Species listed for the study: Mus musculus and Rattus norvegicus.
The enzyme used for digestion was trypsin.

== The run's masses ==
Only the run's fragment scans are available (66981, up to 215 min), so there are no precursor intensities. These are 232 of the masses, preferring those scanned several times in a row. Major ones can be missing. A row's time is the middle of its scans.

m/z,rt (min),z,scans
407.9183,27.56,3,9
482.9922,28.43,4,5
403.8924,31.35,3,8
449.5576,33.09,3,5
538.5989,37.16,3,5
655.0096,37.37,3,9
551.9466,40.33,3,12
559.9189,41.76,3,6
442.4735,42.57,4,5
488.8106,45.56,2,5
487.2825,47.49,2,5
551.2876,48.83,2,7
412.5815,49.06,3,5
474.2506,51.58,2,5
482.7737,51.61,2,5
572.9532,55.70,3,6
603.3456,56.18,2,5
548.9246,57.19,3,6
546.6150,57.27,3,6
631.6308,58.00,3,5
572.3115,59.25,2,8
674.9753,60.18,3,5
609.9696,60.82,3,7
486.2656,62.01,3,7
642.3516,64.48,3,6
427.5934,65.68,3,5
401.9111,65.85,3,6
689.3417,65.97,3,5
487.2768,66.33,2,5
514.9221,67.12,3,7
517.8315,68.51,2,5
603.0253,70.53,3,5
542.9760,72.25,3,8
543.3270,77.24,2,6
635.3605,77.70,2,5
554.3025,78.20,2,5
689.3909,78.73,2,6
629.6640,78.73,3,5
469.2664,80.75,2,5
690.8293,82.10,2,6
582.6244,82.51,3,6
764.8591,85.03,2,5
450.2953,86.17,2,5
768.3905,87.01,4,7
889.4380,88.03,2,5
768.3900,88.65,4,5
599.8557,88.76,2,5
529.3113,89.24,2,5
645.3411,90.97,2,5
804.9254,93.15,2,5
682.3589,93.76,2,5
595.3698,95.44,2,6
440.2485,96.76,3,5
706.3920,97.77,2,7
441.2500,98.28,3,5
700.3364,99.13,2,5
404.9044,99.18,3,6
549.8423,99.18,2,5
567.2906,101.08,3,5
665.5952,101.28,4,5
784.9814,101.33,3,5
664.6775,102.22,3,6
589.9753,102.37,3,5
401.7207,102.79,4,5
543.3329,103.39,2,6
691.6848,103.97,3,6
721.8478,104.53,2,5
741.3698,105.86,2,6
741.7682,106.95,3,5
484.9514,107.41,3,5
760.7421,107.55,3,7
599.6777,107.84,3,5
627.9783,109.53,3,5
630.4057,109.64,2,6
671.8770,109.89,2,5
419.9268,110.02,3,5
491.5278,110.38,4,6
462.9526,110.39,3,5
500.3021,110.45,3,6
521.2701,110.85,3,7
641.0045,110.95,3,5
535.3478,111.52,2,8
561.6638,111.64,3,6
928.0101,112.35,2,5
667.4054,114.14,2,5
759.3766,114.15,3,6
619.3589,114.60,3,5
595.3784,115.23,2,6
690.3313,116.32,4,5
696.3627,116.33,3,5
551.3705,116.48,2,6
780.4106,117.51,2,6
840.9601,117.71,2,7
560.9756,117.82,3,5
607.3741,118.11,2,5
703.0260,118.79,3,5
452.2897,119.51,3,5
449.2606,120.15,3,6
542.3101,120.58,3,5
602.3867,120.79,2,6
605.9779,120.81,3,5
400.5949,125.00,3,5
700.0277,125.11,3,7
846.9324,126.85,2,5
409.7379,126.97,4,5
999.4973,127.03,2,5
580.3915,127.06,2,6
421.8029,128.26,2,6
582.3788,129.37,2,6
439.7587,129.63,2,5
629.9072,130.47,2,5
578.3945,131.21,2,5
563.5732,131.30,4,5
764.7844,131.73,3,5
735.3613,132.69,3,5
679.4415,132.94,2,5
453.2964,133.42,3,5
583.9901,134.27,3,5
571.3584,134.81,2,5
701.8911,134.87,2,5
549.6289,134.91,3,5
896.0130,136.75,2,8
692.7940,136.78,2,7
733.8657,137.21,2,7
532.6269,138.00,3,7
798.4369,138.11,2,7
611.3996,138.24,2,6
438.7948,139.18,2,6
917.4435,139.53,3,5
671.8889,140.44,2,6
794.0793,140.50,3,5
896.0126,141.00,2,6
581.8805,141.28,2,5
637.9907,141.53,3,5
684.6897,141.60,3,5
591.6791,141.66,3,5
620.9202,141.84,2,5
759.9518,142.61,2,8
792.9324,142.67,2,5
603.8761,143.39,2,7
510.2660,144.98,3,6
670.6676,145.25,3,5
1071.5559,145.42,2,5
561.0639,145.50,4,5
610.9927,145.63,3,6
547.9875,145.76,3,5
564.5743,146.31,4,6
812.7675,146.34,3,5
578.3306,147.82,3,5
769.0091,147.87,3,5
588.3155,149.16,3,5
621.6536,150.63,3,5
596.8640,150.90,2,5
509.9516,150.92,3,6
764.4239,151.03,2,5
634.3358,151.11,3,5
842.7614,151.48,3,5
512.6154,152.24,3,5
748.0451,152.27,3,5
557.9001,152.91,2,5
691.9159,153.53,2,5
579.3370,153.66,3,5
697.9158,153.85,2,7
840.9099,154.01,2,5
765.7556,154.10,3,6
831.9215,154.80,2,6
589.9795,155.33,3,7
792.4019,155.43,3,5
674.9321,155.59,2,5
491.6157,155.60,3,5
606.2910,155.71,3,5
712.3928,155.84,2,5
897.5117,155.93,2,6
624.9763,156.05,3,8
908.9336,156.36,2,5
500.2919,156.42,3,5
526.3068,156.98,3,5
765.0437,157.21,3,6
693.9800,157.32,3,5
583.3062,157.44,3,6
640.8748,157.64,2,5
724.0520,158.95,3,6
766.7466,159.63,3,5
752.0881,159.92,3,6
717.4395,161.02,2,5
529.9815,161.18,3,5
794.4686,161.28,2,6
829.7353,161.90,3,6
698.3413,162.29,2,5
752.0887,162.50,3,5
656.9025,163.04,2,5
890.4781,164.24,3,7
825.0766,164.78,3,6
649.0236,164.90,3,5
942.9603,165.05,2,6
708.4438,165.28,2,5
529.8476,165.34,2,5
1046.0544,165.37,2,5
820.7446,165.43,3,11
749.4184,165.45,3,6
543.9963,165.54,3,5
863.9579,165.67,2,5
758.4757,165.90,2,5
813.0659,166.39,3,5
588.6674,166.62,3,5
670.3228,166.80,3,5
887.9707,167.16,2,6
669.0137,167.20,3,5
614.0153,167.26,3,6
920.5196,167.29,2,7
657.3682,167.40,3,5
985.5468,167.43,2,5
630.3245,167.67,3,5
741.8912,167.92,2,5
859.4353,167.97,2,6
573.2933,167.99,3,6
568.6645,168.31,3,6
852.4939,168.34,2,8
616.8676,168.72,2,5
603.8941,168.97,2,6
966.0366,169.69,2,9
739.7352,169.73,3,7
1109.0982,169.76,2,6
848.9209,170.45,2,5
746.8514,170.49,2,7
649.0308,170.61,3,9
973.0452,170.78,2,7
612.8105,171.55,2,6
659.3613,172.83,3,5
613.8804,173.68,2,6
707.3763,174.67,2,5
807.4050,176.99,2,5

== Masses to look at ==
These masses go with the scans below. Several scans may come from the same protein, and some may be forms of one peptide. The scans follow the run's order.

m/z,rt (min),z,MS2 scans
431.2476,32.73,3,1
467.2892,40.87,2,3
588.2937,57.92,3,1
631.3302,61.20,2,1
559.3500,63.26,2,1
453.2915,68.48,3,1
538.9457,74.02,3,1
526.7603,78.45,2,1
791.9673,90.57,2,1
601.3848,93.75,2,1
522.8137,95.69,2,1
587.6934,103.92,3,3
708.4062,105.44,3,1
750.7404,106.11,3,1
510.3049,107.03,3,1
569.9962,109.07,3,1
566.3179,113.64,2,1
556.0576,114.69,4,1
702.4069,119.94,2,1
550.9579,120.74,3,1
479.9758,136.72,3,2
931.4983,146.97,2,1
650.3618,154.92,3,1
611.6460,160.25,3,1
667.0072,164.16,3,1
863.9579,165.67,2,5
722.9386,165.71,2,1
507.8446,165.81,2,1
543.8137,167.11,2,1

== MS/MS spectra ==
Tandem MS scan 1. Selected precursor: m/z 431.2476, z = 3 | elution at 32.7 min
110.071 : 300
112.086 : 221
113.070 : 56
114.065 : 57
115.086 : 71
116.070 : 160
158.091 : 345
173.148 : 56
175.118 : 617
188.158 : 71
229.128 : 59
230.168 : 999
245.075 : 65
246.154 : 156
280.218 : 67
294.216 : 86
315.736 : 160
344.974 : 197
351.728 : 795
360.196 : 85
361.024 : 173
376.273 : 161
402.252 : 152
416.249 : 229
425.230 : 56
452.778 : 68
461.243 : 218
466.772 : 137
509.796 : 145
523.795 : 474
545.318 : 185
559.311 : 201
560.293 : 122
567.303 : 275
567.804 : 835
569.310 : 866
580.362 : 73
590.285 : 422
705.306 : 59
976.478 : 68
Peak annotations: y1 at 175.118; y2 at 246.154; y3 at 360.196; y4 at 461.243; y5 at 590.285; y6 at 705.306; b1^2 at 294.216; b2^2 at 351.728; b3^2 at 416.249; b4^2 at 466.772; b5^2 at 523.795; b6^2 at 559.311; y1-NH3 at 158.091; y2-NH3 at 229.128; internal DE at 245.075; Imm-R-NH3 at 112.086; cleaved tag at 230.168
Match: (tmt)-K(tmt)DETNAR
Est. probability: 99%
Protein: Transcription elongation factor A protein 1 (Tcea1, Q4KLL0, Rattus norvegicus)

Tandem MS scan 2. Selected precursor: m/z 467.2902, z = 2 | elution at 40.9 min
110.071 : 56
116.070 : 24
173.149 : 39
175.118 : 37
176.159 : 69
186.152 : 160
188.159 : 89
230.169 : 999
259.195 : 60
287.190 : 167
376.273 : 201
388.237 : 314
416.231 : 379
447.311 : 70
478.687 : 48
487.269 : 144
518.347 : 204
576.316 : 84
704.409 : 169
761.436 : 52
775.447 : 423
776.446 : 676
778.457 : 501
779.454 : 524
Peak annotations: no assignments
Match: unknown

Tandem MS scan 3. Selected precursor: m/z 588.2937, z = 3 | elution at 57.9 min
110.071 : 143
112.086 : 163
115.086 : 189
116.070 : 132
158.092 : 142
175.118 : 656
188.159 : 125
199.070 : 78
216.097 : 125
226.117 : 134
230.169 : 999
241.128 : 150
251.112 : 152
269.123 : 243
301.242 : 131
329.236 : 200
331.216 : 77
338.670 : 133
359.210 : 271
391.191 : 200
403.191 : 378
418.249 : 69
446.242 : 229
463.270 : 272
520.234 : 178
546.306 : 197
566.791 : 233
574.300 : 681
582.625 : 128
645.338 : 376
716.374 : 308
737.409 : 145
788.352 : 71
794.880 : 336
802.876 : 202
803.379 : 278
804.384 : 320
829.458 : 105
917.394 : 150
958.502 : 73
Peak annotations: y1 at 175.118; y3 at 391.191; y4 at 520.234; y5^2 at 338.670; y6^2 at 403.191; b1 at 359.210; b2 at 446.242; b3 at 574.300; b4 at 645.338; b5 at 716.374; b6 at 829.458; b7 at 958.502; b12^2 at 794.880; y1-NH3 at 158.092; y6-NH3 at 788.352; y7-NH3 at 917.394; a1 at 331.216; a2 at 418.249; a3 at 546.306; internal SQ at 216.097; Imm-R-NH3 at 112.086; cleaved tag at 230.169
Match: (tmt)-ESQAALEERESER
Est. probability: 99%
Protein: Protein O-GlcNAcase (Oga, Q8VIJ5, Rattus norvegicus)

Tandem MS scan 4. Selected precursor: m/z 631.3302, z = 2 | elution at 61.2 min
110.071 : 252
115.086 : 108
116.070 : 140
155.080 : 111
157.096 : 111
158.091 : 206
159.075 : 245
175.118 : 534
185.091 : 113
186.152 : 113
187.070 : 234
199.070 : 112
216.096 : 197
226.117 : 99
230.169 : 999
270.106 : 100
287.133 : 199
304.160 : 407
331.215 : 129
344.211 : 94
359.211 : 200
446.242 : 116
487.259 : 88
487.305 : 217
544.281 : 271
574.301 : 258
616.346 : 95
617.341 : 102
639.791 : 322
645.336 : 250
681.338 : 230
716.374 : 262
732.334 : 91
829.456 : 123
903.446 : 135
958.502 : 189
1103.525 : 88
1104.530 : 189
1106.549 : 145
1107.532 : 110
Relative to scan 3, the neutral mass is about 501.21 Da lighter. Recurring here: scan 3's b1, b2, b3, b4, b5, b6, b7 and y1.
Peak annotations: y1 at 175.118; y2 at 304.160; y8 at 903.446; b1 at 359.211; b2 at 446.242; b3 at 574.301; b4 at 645.336; b5 at 716.374; b6 at 829.456; b7 at 958.502; y1-NH3 at 158.091; y2-NH3 at 287.133; a1 at 331.215; a4 at 617.341; cleaved tag at 230.169
Match: (tmt)-ESQAALEER
Est. probability: 99%
Protein: Protein O-GlcNAcase (Oga, Q8VIJ5, Rattus norvegicus)

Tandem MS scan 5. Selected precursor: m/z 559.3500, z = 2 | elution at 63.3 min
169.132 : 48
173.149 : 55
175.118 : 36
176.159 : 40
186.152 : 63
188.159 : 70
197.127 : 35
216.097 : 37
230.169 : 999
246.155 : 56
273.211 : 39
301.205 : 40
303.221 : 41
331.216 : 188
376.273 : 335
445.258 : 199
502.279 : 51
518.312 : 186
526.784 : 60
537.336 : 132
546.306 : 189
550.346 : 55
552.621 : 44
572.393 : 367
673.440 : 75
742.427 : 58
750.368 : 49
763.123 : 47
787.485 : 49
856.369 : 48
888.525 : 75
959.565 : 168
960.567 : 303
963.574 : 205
Peak annotations: y1 at 376.273; y3 at 572.393; y4 at 673.440; b1 at 301.205; b3 at 445.258; b4 at 546.306; b6 at 742.427; a1 at 273.211; a4 at 518.312; p-H2O^2 at 550.346; cleaved tag at 230.169
Match: (tmt)-ASGTPVK(tmt)
Est. probability: 85%
Protein: Active regulator of SIRT1 (Rps19bp1, A6HSW6, Rattus norvegicus)

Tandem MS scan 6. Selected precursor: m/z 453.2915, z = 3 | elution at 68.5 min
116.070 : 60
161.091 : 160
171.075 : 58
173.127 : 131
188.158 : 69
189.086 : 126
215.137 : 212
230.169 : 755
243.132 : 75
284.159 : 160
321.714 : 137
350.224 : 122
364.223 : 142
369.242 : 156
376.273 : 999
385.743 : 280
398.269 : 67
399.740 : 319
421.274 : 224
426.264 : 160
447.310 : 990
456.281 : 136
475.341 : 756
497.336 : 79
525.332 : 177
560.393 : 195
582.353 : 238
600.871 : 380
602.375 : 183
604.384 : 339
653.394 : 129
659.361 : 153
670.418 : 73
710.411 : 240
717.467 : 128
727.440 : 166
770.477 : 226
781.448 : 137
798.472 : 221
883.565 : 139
Peak annotations: y1 at 376.273; y2 at 447.310; y3 at 560.393; b5 at 670.418; b6 at 727.440; b6^2 at 364.223; b7 at 798.472; b7^2 at 399.740; b8^2 at 456.281; b2-NH3 at 426.264; b3-NH3 at 525.332; b4-NH3 at 582.353; b5-NH3 at 653.394; b6-NH3 at 710.411; b7-NH3 at 781.448; a7 at 770.477; cleaved tag at 230.169
Match: (tmt)-RGVGAGAIAK(tmt)
Est. probability: 99%
Protein: Vacuolar-sorting protein SNF8 (Snf8, Q5RK19, Rattus norvegicus)

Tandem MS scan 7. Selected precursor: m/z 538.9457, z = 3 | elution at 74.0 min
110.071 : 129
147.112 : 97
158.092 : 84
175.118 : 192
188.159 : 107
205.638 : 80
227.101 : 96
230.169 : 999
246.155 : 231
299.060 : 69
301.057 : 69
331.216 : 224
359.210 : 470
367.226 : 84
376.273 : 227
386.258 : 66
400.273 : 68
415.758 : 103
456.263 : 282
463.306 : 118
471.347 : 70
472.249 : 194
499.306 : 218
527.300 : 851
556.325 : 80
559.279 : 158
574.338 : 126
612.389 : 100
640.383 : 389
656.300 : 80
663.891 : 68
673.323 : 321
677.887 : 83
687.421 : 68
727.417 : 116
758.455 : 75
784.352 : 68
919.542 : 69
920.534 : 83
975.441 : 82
Peak annotations: y1 at 175.118; y2 at 246.155; y4 at 472.249; y5 at 559.279; y6 at 673.323; y9 at 975.441; b1 at 359.210; b2 at 456.263; b3 at 527.300; b4 at 640.383; b5 at 727.417; y1-NH3 at 158.092; y6-NH3 at 656.300; y7-NH3 at 784.352; a1 at 331.216; a3 at 499.306; a4 at 612.389; internal PE at 227.101; cleaved tag at 230.169
Match: (tmt)-EPAISSQNSPEAR
Est. probability: 99%
Protein: Transcription elongation factor A protein 1 (Tcea1, Q4KLL0, Rattus norvegicus)

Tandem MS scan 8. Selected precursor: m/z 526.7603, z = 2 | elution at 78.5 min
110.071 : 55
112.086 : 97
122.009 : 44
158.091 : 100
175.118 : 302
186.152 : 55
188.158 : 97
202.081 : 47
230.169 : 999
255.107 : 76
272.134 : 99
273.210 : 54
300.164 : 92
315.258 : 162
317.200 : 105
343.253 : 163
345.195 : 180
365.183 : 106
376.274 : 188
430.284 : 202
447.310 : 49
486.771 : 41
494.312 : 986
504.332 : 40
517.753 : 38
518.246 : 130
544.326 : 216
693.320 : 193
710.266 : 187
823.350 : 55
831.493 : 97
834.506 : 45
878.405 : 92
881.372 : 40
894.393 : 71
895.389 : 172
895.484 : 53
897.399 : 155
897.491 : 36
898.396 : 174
Peak annotations: y1 at 175.118; y6 at 710.266; b1 at 343.253; b2 at 430.284; b3 at 544.326; b4 at 693.320; b6 at 878.405; y1-NH3 at 158.091; y2-NH3 at 272.134; a1 at 315.258; p-H2O^2 at 517.753; p-NH3^2 at 518.246; Imm-R-NH3 at 112.086; cleaved tag at 230.169
Match: (tmt)-LSNC(mmts)ANR
Est. probability: 98%
Protein: Protein O-GlcNAcase (Oga, Q8VIJ5, Rattus norvegicus)

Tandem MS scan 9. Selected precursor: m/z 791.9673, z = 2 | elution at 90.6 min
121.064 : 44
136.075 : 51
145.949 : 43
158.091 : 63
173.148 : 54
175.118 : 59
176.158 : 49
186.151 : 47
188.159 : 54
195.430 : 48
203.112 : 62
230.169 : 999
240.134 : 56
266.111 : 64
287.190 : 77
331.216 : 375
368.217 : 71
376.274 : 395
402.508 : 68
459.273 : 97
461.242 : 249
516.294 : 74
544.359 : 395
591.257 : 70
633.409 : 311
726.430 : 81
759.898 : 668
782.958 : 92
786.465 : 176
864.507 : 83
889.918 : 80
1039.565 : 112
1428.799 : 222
Peak annotations: y1 at 376.274; y3 at 544.359; y6 at 786.465; b1 at 331.216; b2 at 459.273; b3 at 516.294; b5 at 726.430; b9 at 1039.565; p-H2O^2 at 782.958; cleaved tag at 230.169
Match: (tmt)-TQGPLAGGQPAK(tmt)
Est. probability: 99%
Protein: Nischarin (Nisch, Q4G017, Rattus norvegicus)

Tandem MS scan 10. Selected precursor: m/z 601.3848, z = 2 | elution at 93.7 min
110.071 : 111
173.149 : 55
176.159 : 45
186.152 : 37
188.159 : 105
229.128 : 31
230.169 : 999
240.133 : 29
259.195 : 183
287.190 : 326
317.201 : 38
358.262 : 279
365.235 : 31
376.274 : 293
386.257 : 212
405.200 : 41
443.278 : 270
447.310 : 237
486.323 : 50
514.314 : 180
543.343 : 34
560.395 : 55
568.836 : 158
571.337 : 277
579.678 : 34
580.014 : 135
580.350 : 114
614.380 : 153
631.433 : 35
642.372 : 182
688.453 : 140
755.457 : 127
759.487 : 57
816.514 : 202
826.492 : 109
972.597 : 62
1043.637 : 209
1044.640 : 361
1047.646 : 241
Relative to scan 6, the neutral mass is about 156.10 Da lighter. Recurring here: scan 6's y1, y2 and y3. Moved by the same mass: scan 6's b5 to 514.314 (b4 here), b6 to 571.337 (b5 here), b7 to 642.372 (b6 here).
Peak annotations: y1 at 376.274; y2 at 447.310; y3 at 560.395; y4 at 631.433; y5 at 688.453; y6 at 759.487; y7 at 816.514; b1 at 287.190; b2 at 386.257; b3 at 443.278; b4 at 514.314; b5 at 571.337; b6 at 642.372; b7 at 755.457; b8 at 826.492; a1 at 259.195; a2 at 358.262; a4 at 486.323; a5 at 543.343; a6 at 614.380; cleaved tag at 230.169
Match: (tmt)-GVGAGAIAK(tmt)
Est. probability: 99%
Protein: Vacuolar-sorting protein SNF8 (Snf8, Q5RK19, Rattus norvegicus)

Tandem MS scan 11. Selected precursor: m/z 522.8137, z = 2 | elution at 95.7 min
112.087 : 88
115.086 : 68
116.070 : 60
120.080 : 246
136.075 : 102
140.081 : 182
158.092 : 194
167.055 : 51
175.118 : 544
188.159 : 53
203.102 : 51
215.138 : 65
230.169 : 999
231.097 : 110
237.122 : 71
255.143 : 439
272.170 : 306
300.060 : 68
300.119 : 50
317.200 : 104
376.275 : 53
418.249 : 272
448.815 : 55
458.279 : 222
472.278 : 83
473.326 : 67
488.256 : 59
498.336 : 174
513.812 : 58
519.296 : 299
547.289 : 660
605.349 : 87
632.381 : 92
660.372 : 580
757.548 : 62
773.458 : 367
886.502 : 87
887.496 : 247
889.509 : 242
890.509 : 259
Peak annotations: y1 at 175.118; y2 at 272.170; y4 at 498.336; b1 at 317.200; b2 at 418.249; b3 at 547.289; b4 at 660.372; b5 at 773.458; y1-NH3 at 158.092; y2-NH3 at 255.143; a3 at 519.296; a4 at 632.381; p-H2O^2 at 513.812; internal TE-CO at 203.102; internal TE at 231.097; Imm-R-NH3 at 112.087; cleaved tag at 230.169
Match: (tmt)-STELIPR
Est. probability: 99%
Protein: Protein O-GlcNAcase (Oga, Q8VIJ5, Rattus norvegicus) (or a close relative)

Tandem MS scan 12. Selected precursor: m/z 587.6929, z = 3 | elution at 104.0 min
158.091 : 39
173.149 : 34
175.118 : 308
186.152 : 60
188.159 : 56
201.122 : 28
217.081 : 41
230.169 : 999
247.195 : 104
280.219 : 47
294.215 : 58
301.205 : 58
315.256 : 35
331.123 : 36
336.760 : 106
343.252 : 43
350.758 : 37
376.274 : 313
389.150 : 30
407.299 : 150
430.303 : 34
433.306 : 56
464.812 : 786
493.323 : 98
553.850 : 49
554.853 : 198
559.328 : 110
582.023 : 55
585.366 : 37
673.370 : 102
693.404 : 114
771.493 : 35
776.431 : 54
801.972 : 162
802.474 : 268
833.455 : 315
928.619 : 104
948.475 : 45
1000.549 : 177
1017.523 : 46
Peak annotations: y1 at 376.274; y5 at 776.431; y6 at 833.455; y7 at 948.475; b1^2 at 294.215; b2^2 at 350.758; b3^2 at 407.299; b4 at 928.619; b4^2 at 464.812; b5^2 at 493.323; b7^2 at 585.366; b9^2 at 693.404; cleaved tag at 230.169
Match: (tmt)-K(tmt)LLDGPSTDK(tmt)
Est. probability: 99%
Protein: Transcription elongation factor A protein 1 (Tcea1, Q4KLL0, Rattus norvegicus)

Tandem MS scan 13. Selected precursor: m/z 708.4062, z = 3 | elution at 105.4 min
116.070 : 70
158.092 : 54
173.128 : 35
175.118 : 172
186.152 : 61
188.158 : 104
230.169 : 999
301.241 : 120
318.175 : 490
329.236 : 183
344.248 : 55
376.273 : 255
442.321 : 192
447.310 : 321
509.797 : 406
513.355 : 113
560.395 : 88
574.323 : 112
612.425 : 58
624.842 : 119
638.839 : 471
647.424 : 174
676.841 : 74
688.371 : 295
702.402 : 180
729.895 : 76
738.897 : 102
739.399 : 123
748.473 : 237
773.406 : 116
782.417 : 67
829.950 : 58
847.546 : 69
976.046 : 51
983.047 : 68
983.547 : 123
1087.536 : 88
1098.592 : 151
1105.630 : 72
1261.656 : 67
Peak annotations: y1 at 376.273; y2 at 447.310; y3 at 560.395; y4 at 647.424; y5 at 748.473; y6 at 847.546; y8 at 1105.630; b5^2 at 509.797; b6^2 at 574.323; b7^2 at 638.839; b8^2 at 688.371; b9^2 at 738.897; b10^2 at 782.417; b9-H2O^2 at 729.895; b10-H2O^2 at 773.406; b11-H2O^2 at 829.950; p-H2O^3 at 702.402; cleaved tag at 230.169; b9^2 13C at 739.399
Match: (tmt)-K(tmt)QSTDEEVTSLAK(tmt)
Est. probability: 99%
Protein: Transcription elongation factor A protein 1 (Tcea1, Q4KLL0, Rattus norvegicus)

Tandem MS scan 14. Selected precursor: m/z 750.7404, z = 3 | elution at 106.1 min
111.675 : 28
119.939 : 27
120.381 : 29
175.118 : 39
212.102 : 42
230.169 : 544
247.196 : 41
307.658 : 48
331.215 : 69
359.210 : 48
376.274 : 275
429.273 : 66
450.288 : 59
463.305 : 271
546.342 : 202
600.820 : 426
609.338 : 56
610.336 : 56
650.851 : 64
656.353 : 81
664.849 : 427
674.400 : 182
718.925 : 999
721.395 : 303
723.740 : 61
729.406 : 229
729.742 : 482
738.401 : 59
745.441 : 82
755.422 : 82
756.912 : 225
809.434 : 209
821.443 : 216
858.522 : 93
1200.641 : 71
Peak annotations: y1 at 376.274; y2 at 463.305; y3 at 610.336; y4 at 738.401; y5 at 809.434; b1 at 359.210; b9 at 1200.641; b9^2 at 600.820; b10^2 at 664.849; b11^2 at 721.395; b12^2 at 756.912; y3-CH4SO at 546.342; y4-CH4SO at 674.400; y5-CH4SO at 745.441; y6-CH4SO at 858.522; b4-NH3 at 656.353; b5-NH3 at 755.422; a1 at 331.215; p-CH4SO^3 at 729.406; cleaved tag at 230.169; p-CH4SO^3 13C at 729.742
Match: (tmt)-ERGTVLAEDQLAQM(ox)SK(tmt)
Est. probability: 99%
Protein: Vacuolar-sorting protein SNF8 (Snf8, Q5RK19, Rattus norvegicus)

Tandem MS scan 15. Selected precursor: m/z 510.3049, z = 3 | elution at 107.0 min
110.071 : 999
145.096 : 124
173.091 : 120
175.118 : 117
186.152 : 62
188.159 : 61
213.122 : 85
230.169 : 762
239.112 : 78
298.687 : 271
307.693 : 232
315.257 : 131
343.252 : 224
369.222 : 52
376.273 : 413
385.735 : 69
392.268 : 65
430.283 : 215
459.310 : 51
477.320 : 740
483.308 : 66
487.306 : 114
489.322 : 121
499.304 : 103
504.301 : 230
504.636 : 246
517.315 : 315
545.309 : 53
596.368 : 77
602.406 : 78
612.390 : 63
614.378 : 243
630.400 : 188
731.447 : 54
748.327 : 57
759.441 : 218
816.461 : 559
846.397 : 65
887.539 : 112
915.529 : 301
Peak annotations: y1 at 376.273; y2 at 477.320; y3 at 614.378; y3^2 at 307.693; y5^2 at 385.735; b1 at 343.252; b2 at 430.283; b3 at 517.315; b4 at 630.400; b5 at 759.441; b6 at 816.461; b7 at 915.529; y2-H2O at 459.310; y3-H2O at 596.368; y3-H2O^2 at 298.687; b3-H2O at 499.304; b4-H2O at 612.390; a1 at 315.257; a3 at 489.322; a4 at 602.406; a5 at 731.447; a7 at 887.539; p-H2O^3 at 504.301; internal HT at 239.112; Imm-H at 110.071; cleaved tag at 230.169; p-H2O^3 13C at 504.636
Match: (tmt)-LSSLEGVHTK(tmt)
Est. probability: 99%
Protein: Nischarin (Nisch, Q4G017, Rattus norvegicus)

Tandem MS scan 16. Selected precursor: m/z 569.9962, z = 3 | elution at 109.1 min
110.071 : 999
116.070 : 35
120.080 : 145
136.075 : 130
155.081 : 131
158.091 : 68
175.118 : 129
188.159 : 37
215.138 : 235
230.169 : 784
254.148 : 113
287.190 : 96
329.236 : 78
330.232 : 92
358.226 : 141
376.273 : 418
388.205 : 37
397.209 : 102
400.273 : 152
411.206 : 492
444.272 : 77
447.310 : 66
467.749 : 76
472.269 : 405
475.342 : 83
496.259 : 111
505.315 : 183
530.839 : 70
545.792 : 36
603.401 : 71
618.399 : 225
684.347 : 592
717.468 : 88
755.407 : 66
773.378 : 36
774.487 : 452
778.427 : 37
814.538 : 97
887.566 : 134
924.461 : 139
Peak annotations: y1 at 376.273; y2 at 505.315; y3 at 618.399; y4 at 717.468; y5 at 774.487; y6 at 887.566; b1 at 287.190; b2 at 358.226; b3 at 472.269; b5 at 684.347; b6^2 at 411.206; b7^2 at 467.749; b8^2 at 496.259; b9^2 at 545.792; a2 at 330.232; a3 at 444.272; Imm-H at 110.071; cleaved tag at 230.169
Match: (tmt)-GANPDHLGVLEK(tmt)
Est. probability: 99%
Protein: Ankyrin repeat and SAM domain-containing protein 6 (Anks6, P0C0T2, Rattus norvegicus)

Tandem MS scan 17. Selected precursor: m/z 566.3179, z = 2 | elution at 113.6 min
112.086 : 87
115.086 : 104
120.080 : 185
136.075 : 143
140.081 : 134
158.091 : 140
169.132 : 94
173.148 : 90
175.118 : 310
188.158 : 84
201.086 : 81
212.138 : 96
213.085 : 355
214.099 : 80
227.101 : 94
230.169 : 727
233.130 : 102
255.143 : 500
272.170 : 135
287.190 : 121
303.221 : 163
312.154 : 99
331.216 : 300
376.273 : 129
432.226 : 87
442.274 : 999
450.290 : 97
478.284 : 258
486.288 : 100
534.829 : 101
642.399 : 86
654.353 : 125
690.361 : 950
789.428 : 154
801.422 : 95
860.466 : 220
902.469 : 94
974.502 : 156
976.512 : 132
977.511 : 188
Peak annotations: y1 at 175.118; y2 at 272.170; y4 at 442.274; y6 at 654.353; y7 at 801.422; b1 at 331.216; b2 at 478.284; b4 at 690.361; b5 at 789.428; b6 at 860.466; y1-NH3 at 158.091; y2-NH3 at 255.143; a1 at 303.221; a2 at 450.290; internal PD at 213.085; internal PDV at 312.154; Imm-R-NH3 at 112.086; Imm-F at 120.080; cleaved tag at 230.169
Match: (tmt)-TFPDVAPR
Est. probability: 99%
Protein: Nischarin (Nisch, Q4G017, Rattus norvegicus)

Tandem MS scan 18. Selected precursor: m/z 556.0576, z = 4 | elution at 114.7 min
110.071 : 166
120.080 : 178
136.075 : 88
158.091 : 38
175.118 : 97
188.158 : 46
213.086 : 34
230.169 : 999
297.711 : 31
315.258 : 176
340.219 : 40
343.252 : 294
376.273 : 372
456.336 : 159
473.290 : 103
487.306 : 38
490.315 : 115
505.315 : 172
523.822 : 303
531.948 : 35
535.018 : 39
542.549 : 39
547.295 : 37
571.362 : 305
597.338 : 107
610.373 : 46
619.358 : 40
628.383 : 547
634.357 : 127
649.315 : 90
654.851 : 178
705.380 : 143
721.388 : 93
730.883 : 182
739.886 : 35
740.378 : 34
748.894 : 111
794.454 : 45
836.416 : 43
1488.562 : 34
Peak annotations: y1 at 376.273; y2 at 505.315; y3 at 634.357; y4 at 721.388; y5 at 836.416; y6^2 at 597.338; y7^2 at 654.851; y8^2 at 705.380; y9^2 at 748.894; y10^3 at 531.948; b1 at 343.252; b2 at 456.336; b3 at 571.362; b4 at 628.383; y2-H2O at 487.306; y9-H2O^2 at 739.886; y9-NH3^2 at 740.378; b4-H2O at 610.373; b6-H2O at 794.454; a1 at 315.258; internal DK(tmt) at 473.290; cleaved tag at 230.169
Match: (tmt)-LLDGPSTDK(tmt)DSEEK(tmt)
Est. probability: 99%
Protein: Transcription elongation factor A protein 1 (Tcea1, Q4KLL0, Rattus norvegicus)

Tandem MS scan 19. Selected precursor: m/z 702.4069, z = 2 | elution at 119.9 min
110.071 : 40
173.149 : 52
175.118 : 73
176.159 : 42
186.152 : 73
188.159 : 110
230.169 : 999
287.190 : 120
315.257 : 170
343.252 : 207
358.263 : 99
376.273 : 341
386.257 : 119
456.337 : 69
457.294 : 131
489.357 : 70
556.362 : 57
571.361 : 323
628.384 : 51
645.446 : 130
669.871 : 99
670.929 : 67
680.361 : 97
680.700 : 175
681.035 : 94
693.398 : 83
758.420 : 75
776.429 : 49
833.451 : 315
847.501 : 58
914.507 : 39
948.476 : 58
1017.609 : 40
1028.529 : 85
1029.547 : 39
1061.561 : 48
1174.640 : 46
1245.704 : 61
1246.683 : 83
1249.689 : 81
Compared with scan 12, the neutral mass is about 357.26 Da lighter. Recurring here: scan 12's y1, y5, y6 and y7. Shifted by that mass: that scan's b4 to 571.361 (b3 here).
Peak annotations: y1 at 376.273; y5 at 776.429; y6 at 833.451; y7 at 948.476; y8 at 1061.561; b1 at 343.252; b2 at 456.337; b3 at 571.361; b4 at 628.384; y1-H2O at 358.263; y5-H2O at 758.420; a1 at 315.257; p-H2O^2 at 693.398; cleaved tag at 230.169
Match: (tmt)-LLDGPSTDK(tmt)
Est. probability: 99%
Protein: Transcription elongation factor A protein 1 (Tcea1, Q4KLL0, Rattus norvegicus)

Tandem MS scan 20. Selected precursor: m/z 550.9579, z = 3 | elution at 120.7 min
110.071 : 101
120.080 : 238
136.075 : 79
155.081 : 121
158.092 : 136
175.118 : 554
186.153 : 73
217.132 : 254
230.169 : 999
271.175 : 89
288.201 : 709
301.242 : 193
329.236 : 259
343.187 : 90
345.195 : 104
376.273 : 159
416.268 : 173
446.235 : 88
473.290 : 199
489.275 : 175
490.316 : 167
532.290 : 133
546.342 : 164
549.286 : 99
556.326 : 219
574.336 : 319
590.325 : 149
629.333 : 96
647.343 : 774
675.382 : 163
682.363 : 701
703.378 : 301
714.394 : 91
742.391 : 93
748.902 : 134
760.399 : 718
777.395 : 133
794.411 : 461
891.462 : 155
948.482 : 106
Peak annotations: y1 at 175.118; y2 at 288.201; y4 at 489.275; y5 at 590.325; y6 at 647.343; y7 at 794.411; y8 at 891.462; y8^2 at 446.235; y9 at 948.482; b1 at 329.236; b2 at 416.268; b3 at 473.290; b4 at 574.336; b5 at 703.378; b6 at 760.399; y1-NH3 at 158.092; y2-NH3 at 271.175; y6-H2O at 629.333; b4-H2O at 556.326; b6-H2O at 742.391; a1 at 301.242; a4 at 546.342; a5 at 675.382; internal GP at 155.081; Imm-F at 120.080; cleaved tag at 230.169
Match: (tmt)-VSGTEGPFGTSNIR
Est. probability: 99%
Protein: Nischarin (Nisch, Q4G017, Rattus norvegicus)

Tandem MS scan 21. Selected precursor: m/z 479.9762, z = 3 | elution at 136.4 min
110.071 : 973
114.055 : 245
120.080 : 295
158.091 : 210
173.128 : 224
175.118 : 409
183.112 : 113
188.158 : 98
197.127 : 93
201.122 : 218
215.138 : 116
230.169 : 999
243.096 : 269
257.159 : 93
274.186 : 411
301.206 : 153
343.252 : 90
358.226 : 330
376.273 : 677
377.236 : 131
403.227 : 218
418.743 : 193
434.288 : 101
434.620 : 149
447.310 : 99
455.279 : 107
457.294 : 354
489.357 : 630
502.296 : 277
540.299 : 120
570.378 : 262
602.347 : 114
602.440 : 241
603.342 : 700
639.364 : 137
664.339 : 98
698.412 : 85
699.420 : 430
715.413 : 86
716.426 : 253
Peak annotations: y1 at 376.273; y2 at 489.357; y3 at 602.440; b1 at 358.226; b2 at 457.294; b3 at 570.378; b4 at 699.420; b5^2 at 418.743; Imm-H at 110.071; cleaved tag at 230.169
Match: (tmt)-QVLEHLLK(tmt)
Est. probability: 99%
Protein: Vacuolar-sorting protein SNF8 (Snf8, Q5RK19, Rattus norvegicus)

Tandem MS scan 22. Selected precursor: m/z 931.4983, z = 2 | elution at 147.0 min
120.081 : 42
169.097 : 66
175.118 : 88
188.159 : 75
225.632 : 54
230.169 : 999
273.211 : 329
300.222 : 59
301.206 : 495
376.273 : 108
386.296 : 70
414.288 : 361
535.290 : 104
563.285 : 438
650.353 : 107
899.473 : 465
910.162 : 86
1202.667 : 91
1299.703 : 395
Peak annotations: y1 at 376.273; y10 at 1299.703; y10^2 at 650.353; b1 at 301.206; b2 at 414.288; b3 at 563.285; a1 at 273.211; a2 at 386.296; a3 at 535.290; internal PA at 169.097; cleaved tag at 230.169
Match: (tmt)-ALC(mmts)PPAESQLSNK(tmt)
Est. probability: 90%
Protein: Signal transducing adapter molecule 2 (Stam2, Q5XHY7, Rattus norvegicus)

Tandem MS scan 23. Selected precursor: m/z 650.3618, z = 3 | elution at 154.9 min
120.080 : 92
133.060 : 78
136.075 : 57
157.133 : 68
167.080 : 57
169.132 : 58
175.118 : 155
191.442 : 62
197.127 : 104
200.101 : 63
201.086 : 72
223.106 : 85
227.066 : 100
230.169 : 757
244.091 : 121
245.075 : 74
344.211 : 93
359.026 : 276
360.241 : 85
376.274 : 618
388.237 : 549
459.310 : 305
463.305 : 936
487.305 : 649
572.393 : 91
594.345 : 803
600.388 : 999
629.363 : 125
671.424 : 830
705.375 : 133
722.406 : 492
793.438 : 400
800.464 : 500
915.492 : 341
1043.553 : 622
Peak annotations: y1 at 376.274; y2 at 463.305; y3 at 594.345; y4 at 722.406; y5 at 793.438; b2 at 388.237; b3 at 487.305; b4 at 600.388; b5 at 671.424; b6 at 800.464; b7 at 915.492; b8 at 1043.553; y4-NH3 at 705.375; a2 at 360.241; a3 at 459.310; a4 at 572.393; internal AQ at 200.101; internal AE at 201.086; internal ED-H2O at 227.066; internal DQ at 244.091; internal ED at 245.075; cleaved tag at 230.169
Match: (tmt)-GTVLAEDQLAQMSK(tmt)
Est. probability: 99%
Protein: Vacuolar-sorting protein SNF8 (Snf8, Q5RK19, Rattus norvegicus)

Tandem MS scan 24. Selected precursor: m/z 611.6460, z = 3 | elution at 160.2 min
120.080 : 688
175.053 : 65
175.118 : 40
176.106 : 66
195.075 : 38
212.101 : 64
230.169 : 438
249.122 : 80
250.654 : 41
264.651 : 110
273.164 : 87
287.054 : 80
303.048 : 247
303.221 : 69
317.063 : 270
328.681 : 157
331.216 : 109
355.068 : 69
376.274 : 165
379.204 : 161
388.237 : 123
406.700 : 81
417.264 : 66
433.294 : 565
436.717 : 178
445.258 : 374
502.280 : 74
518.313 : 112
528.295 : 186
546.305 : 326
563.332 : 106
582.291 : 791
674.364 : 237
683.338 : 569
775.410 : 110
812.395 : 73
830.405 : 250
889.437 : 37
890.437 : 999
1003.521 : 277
Peak annotations: y1 at 376.274; y2 at 433.294; y3 at 582.291; y4 at 683.338; y5 at 830.405; b1 at 331.216; b2 at 388.237; b3 at 445.258; b4 at 546.305; b5 at 674.364; b6 at 775.410; b7 at 890.437; b8 at 1003.521; y5-H2O at 812.395; y5-H2O^2 at 406.700; b4-H2O at 528.295; a1 at 303.221; a3 at 417.264; a4 at 518.313; internal FT at 249.122; Imm-F at 120.080; cleaved tag at 230.169
Match: (tmt)-TGGTQTDLFTC(mmts)GK(tmt)
Est. probability: 99%
Protein: Transcription elongation factor A protein 1 (Tcea1, Q4KLL0, Rattus norvegicus)

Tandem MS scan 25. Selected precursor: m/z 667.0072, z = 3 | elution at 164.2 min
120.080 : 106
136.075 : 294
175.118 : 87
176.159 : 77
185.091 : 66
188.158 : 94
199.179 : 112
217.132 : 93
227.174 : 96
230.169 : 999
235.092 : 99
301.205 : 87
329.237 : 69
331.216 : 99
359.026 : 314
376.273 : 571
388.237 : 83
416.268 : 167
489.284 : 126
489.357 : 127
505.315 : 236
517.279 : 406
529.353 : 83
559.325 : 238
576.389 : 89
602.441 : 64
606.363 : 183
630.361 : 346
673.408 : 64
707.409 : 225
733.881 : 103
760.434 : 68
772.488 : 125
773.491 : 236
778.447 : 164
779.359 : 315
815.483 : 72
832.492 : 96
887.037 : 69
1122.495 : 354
Peak annotations: y1 at 376.273; y2 at 505.315; y3 at 606.363; y4 at 707.409; y5 at 778.447; b1 at 301.205; b2 at 388.237; b3 at 517.279; b4 at 630.361; b5 at 779.359; b8 at 1122.495; y5-H2O at 760.434; a3 at 489.284; cleaved tag at 230.169
Match: (tmt)-ASEIC(mmts)LDDVATTEK(tmt)
Est. probability: 99%
Protein: Nischarin (Nisch, Q4G017, Rattus norvegicus)

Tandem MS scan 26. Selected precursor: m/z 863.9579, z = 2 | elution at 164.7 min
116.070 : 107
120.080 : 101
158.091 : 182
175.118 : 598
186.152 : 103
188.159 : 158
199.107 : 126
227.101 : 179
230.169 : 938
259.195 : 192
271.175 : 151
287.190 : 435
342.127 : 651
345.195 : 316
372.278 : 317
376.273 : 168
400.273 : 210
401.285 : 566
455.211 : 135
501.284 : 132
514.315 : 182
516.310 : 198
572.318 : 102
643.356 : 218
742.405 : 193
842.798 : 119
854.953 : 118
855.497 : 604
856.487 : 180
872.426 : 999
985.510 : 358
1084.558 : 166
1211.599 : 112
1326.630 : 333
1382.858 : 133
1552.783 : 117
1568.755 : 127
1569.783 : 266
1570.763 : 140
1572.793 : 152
Peak annotations: y1 at 175.118; y3 at 401.285; y4 at 516.310; y6 at 742.405; y10 at 1084.558; b1 at 287.190; b2 at 400.273; b3 at 514.315; b4 at 643.356; b7 at 872.426; b8 at 985.510; b10 at 1211.599; b11 at 1326.630; b13 at 1552.783; y1-NH3 at 158.091; y2-NH3 at 271.175; a1 at 259.195; a2 at 372.278; p-H2O^2 at 854.953; internal PE-CO at 199.107; internal PE at 227.101; internal PED at 342.127; internal DLPE at 455.211; cleaved tag at 230.169
Match: (tmt)-GINEGGDLPEDLLR
Est. probability: 99%
Protein: Cytohesin-2 (Cyth2, P63035, Rattus norvegicus)

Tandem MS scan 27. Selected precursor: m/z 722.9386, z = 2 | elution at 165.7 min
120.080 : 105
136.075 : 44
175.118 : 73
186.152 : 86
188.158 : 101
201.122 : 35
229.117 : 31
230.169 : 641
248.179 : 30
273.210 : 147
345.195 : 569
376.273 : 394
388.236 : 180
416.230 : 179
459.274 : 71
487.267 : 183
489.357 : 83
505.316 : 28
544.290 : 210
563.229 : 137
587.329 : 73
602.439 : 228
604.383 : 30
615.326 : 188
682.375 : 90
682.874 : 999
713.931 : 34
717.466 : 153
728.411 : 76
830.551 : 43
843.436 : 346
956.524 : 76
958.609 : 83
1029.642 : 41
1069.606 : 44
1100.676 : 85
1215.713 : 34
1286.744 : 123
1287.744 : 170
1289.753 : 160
Peak annotations: y1 at 376.273; y2 at 489.357; y3 at 602.439; y4 at 717.466; y5 at 830.551; y7 at 958.609; y8 at 1029.642; y9 at 1100.676; b1 at 345.195; b2 at 416.230; b3 at 487.267; b4 at 544.290; b5 at 615.326; b6 at 728.411; b7 at 843.436; b8 at 956.524; b9 at 1069.606; a2 at 388.236; a3 at 459.274; a5 at 587.329; p-H2O^2 at 713.931; internal LD-CO at 201.122; internal LD at 229.117; cleaved tag at 230.169
Match: (tmt)-N(deam)AAGALDLLK(tmt)
Est. probability: 99%
Protein: Transcription elongation factor A protein 1 (Tcea1, Q4KLL0, Rattus norvegicus)

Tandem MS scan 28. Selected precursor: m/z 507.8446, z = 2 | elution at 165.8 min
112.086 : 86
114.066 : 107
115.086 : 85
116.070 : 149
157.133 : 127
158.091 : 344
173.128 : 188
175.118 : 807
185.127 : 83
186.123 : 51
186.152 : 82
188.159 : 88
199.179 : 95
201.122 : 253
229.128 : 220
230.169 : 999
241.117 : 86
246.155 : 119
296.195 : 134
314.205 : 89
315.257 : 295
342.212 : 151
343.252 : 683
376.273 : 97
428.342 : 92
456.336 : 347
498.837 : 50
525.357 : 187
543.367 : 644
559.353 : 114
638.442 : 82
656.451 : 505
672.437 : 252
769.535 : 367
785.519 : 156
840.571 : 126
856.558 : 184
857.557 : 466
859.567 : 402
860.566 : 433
Peak annotations: y1 at 175.118; y2 at 246.155; y5 at 559.353; y6 at 672.437; b1 at 343.252; b2 at 456.336; b3 at 543.367; b4 at 656.451; b5 at 769.535; b6 at 840.571; y1-NH3 at 158.091; y2-NH3 at 229.128; y3-NH3 at 342.212; b3-H2O at 525.357; b4-H2O at 638.442; a1 at 315.257; a2 at 428.342; p-H2O^2 at 498.837; internal LA-CO at 157.133; internal IS-CO at 173.128; internal LA at 185.127; internal IS at 201.122; internal ISL-H2O at 296.195; internal ISL at 314.205; Imm-R-NH3 at 112.086; cleaved tag at 230.169
Match: (tmt)-LISLLAR
Est. probability: 98%
Protein: Nischarin (Nisch, Q4G017, Rattus norvegicus)

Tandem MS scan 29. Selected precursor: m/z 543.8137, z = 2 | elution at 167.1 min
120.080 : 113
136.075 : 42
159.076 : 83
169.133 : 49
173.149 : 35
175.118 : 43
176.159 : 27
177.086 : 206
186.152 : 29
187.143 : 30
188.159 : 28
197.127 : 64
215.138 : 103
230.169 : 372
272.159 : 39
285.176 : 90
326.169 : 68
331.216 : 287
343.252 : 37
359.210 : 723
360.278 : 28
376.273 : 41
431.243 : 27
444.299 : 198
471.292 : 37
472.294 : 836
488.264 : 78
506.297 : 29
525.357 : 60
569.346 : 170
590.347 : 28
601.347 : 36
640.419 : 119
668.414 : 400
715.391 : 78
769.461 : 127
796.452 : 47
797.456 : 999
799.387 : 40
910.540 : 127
Peak annotations: y2 at 177.086; b1 at 359.210; b2 at 472.294; b3 at 569.346; b4 at 668.414; b5 at 797.456; b6 at 910.540; y2-H2O at 159.076; y3-H2O at 272.159; a1 at 331.216; a2 at 444.299; a4 at 640.419; a5 at 769.461; internal PV-CO at 169.133; internal LT-CO at 187.143; internal PV at 197.127; internal LT at 215.138; internal PVE at 326.169; cleaved tag at 230.169
Match: (tmt)-ELPVELTG
Est. probability: 99%
Protein: Nischarin (Nisch, Q4G017, Rattus norvegicus)

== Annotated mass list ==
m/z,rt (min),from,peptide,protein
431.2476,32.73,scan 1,(tmt)-K(tmt)DETNAR,Tcea1
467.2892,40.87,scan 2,unlabelled,-
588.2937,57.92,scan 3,(tmt)-ESQAALEERESER,Oga
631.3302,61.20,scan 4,(tmt)-ESQAALEER,Oga
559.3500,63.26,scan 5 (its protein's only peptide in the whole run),(tmt)-ASGTPVK(tmt),Rps19bp1 (rests on one peptide)
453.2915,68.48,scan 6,(tmt)-RGVGAGAIAK(tmt),Snf8
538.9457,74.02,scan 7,(tmt)-EPAISSQNSPEAR,Tcea1
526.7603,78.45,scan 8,(tmt)-LSNC(mmts)ANR,Oga
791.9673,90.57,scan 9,(tmt)-TQGPLAGGQPAK(tmt),Nisch
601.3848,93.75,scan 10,(tmt)-GVGAGAIAK(tmt),Snf8
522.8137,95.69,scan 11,(tmt)-STELIPR,Oga (or a close relative)
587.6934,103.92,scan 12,(tmt)-K(tmt)LLDGPSTDK(tmt),Tcea1
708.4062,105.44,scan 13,(tmt)-K(tmt)QSTDEEVTSLAK(tmt),Tcea1
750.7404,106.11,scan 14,(tmt)-ERGTVLAEDQLAQM(ox)SK(tmt),Snf8
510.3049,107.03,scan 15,(tmt)-LSSLEGVHTK(tmt),Nisch
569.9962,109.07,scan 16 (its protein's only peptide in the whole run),(tmt)-GANPDHLGVLEK(tmt),Anks6 (rests on one peptide)
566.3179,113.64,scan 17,(tmt)-TFPDVAPR,Nisch
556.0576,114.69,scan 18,(tmt)-LLDGPSTDK(tmt)DSEEK(tmt),Tcea1
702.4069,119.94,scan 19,(tmt)-LLDGPSTDK(tmt),Tcea1
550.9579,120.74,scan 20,(tmt)-VSGTEGPFGTSNIR,Nisch
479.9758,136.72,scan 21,(tmt)-QVLEHLLK(tmt),Snf8
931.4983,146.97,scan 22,(tmt)-ALC(mmts)PPAESQLSNK(tmt),Stam2
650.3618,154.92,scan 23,(tmt)-GTVLAEDQLAQMSK(tmt),Snf8
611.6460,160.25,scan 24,(tmt)-TGGTQTDLFTC(mmts)GK(tmt),Tcea1
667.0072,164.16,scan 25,(tmt)-ASEIC(mmts)LDDVATTEK(tmt),Nisch
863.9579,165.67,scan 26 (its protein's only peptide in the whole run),(tmt)-GINEGGDLPEDLLR,Cyth2 (rests on one peptide)
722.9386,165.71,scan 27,(tmt)-N(deam)AAGALDLLK(tmt),Tcea1
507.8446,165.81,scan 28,(tmt)-LISLLAR,Nisch
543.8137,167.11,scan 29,(tmt)-ELPVELTG,Nisch

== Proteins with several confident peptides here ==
- Scans 1, 7, 12, 13, 18, 19, 24 and 27: 8 peptides of Transcription elongation factor A protein 1 (Tcea1, Q4KLL0, Rattus norvegicus). These scans cover residues 20-29, 55-67, 75-89, 92-104, 117-123 and 253-265 of its 301 residues.
- Scans 3, 4, 8 and 11: 4 peptides of Protein O-GlcNAcase (Oga, Q8VIJ5, Rattus norvegicus). These scans cover residues 5-17, 300-306 and 628-634 of its 916 residues. 1 of the peptides could also come from a close relative.
- Scans 6, 10, 14, 21 and 23: 5 peptides of Vacuolar-sorting protein SNF8 (Snf8, Q5RK19, Rattus norvegicus). These scans cover residues 4-13, 23-38 and 211-218 of its 258 residues.
- Scans 9, 15, 17, 20, 25, 28 and 29: 7 peptides of Nischarin (Nisch, Q4G017, Rattus norvegicus). These scans cover residues 103-110, 193-206, 345-354, 433-446, 1021-1032, 1480-1486 and 1495-1502 of its 1502 residues.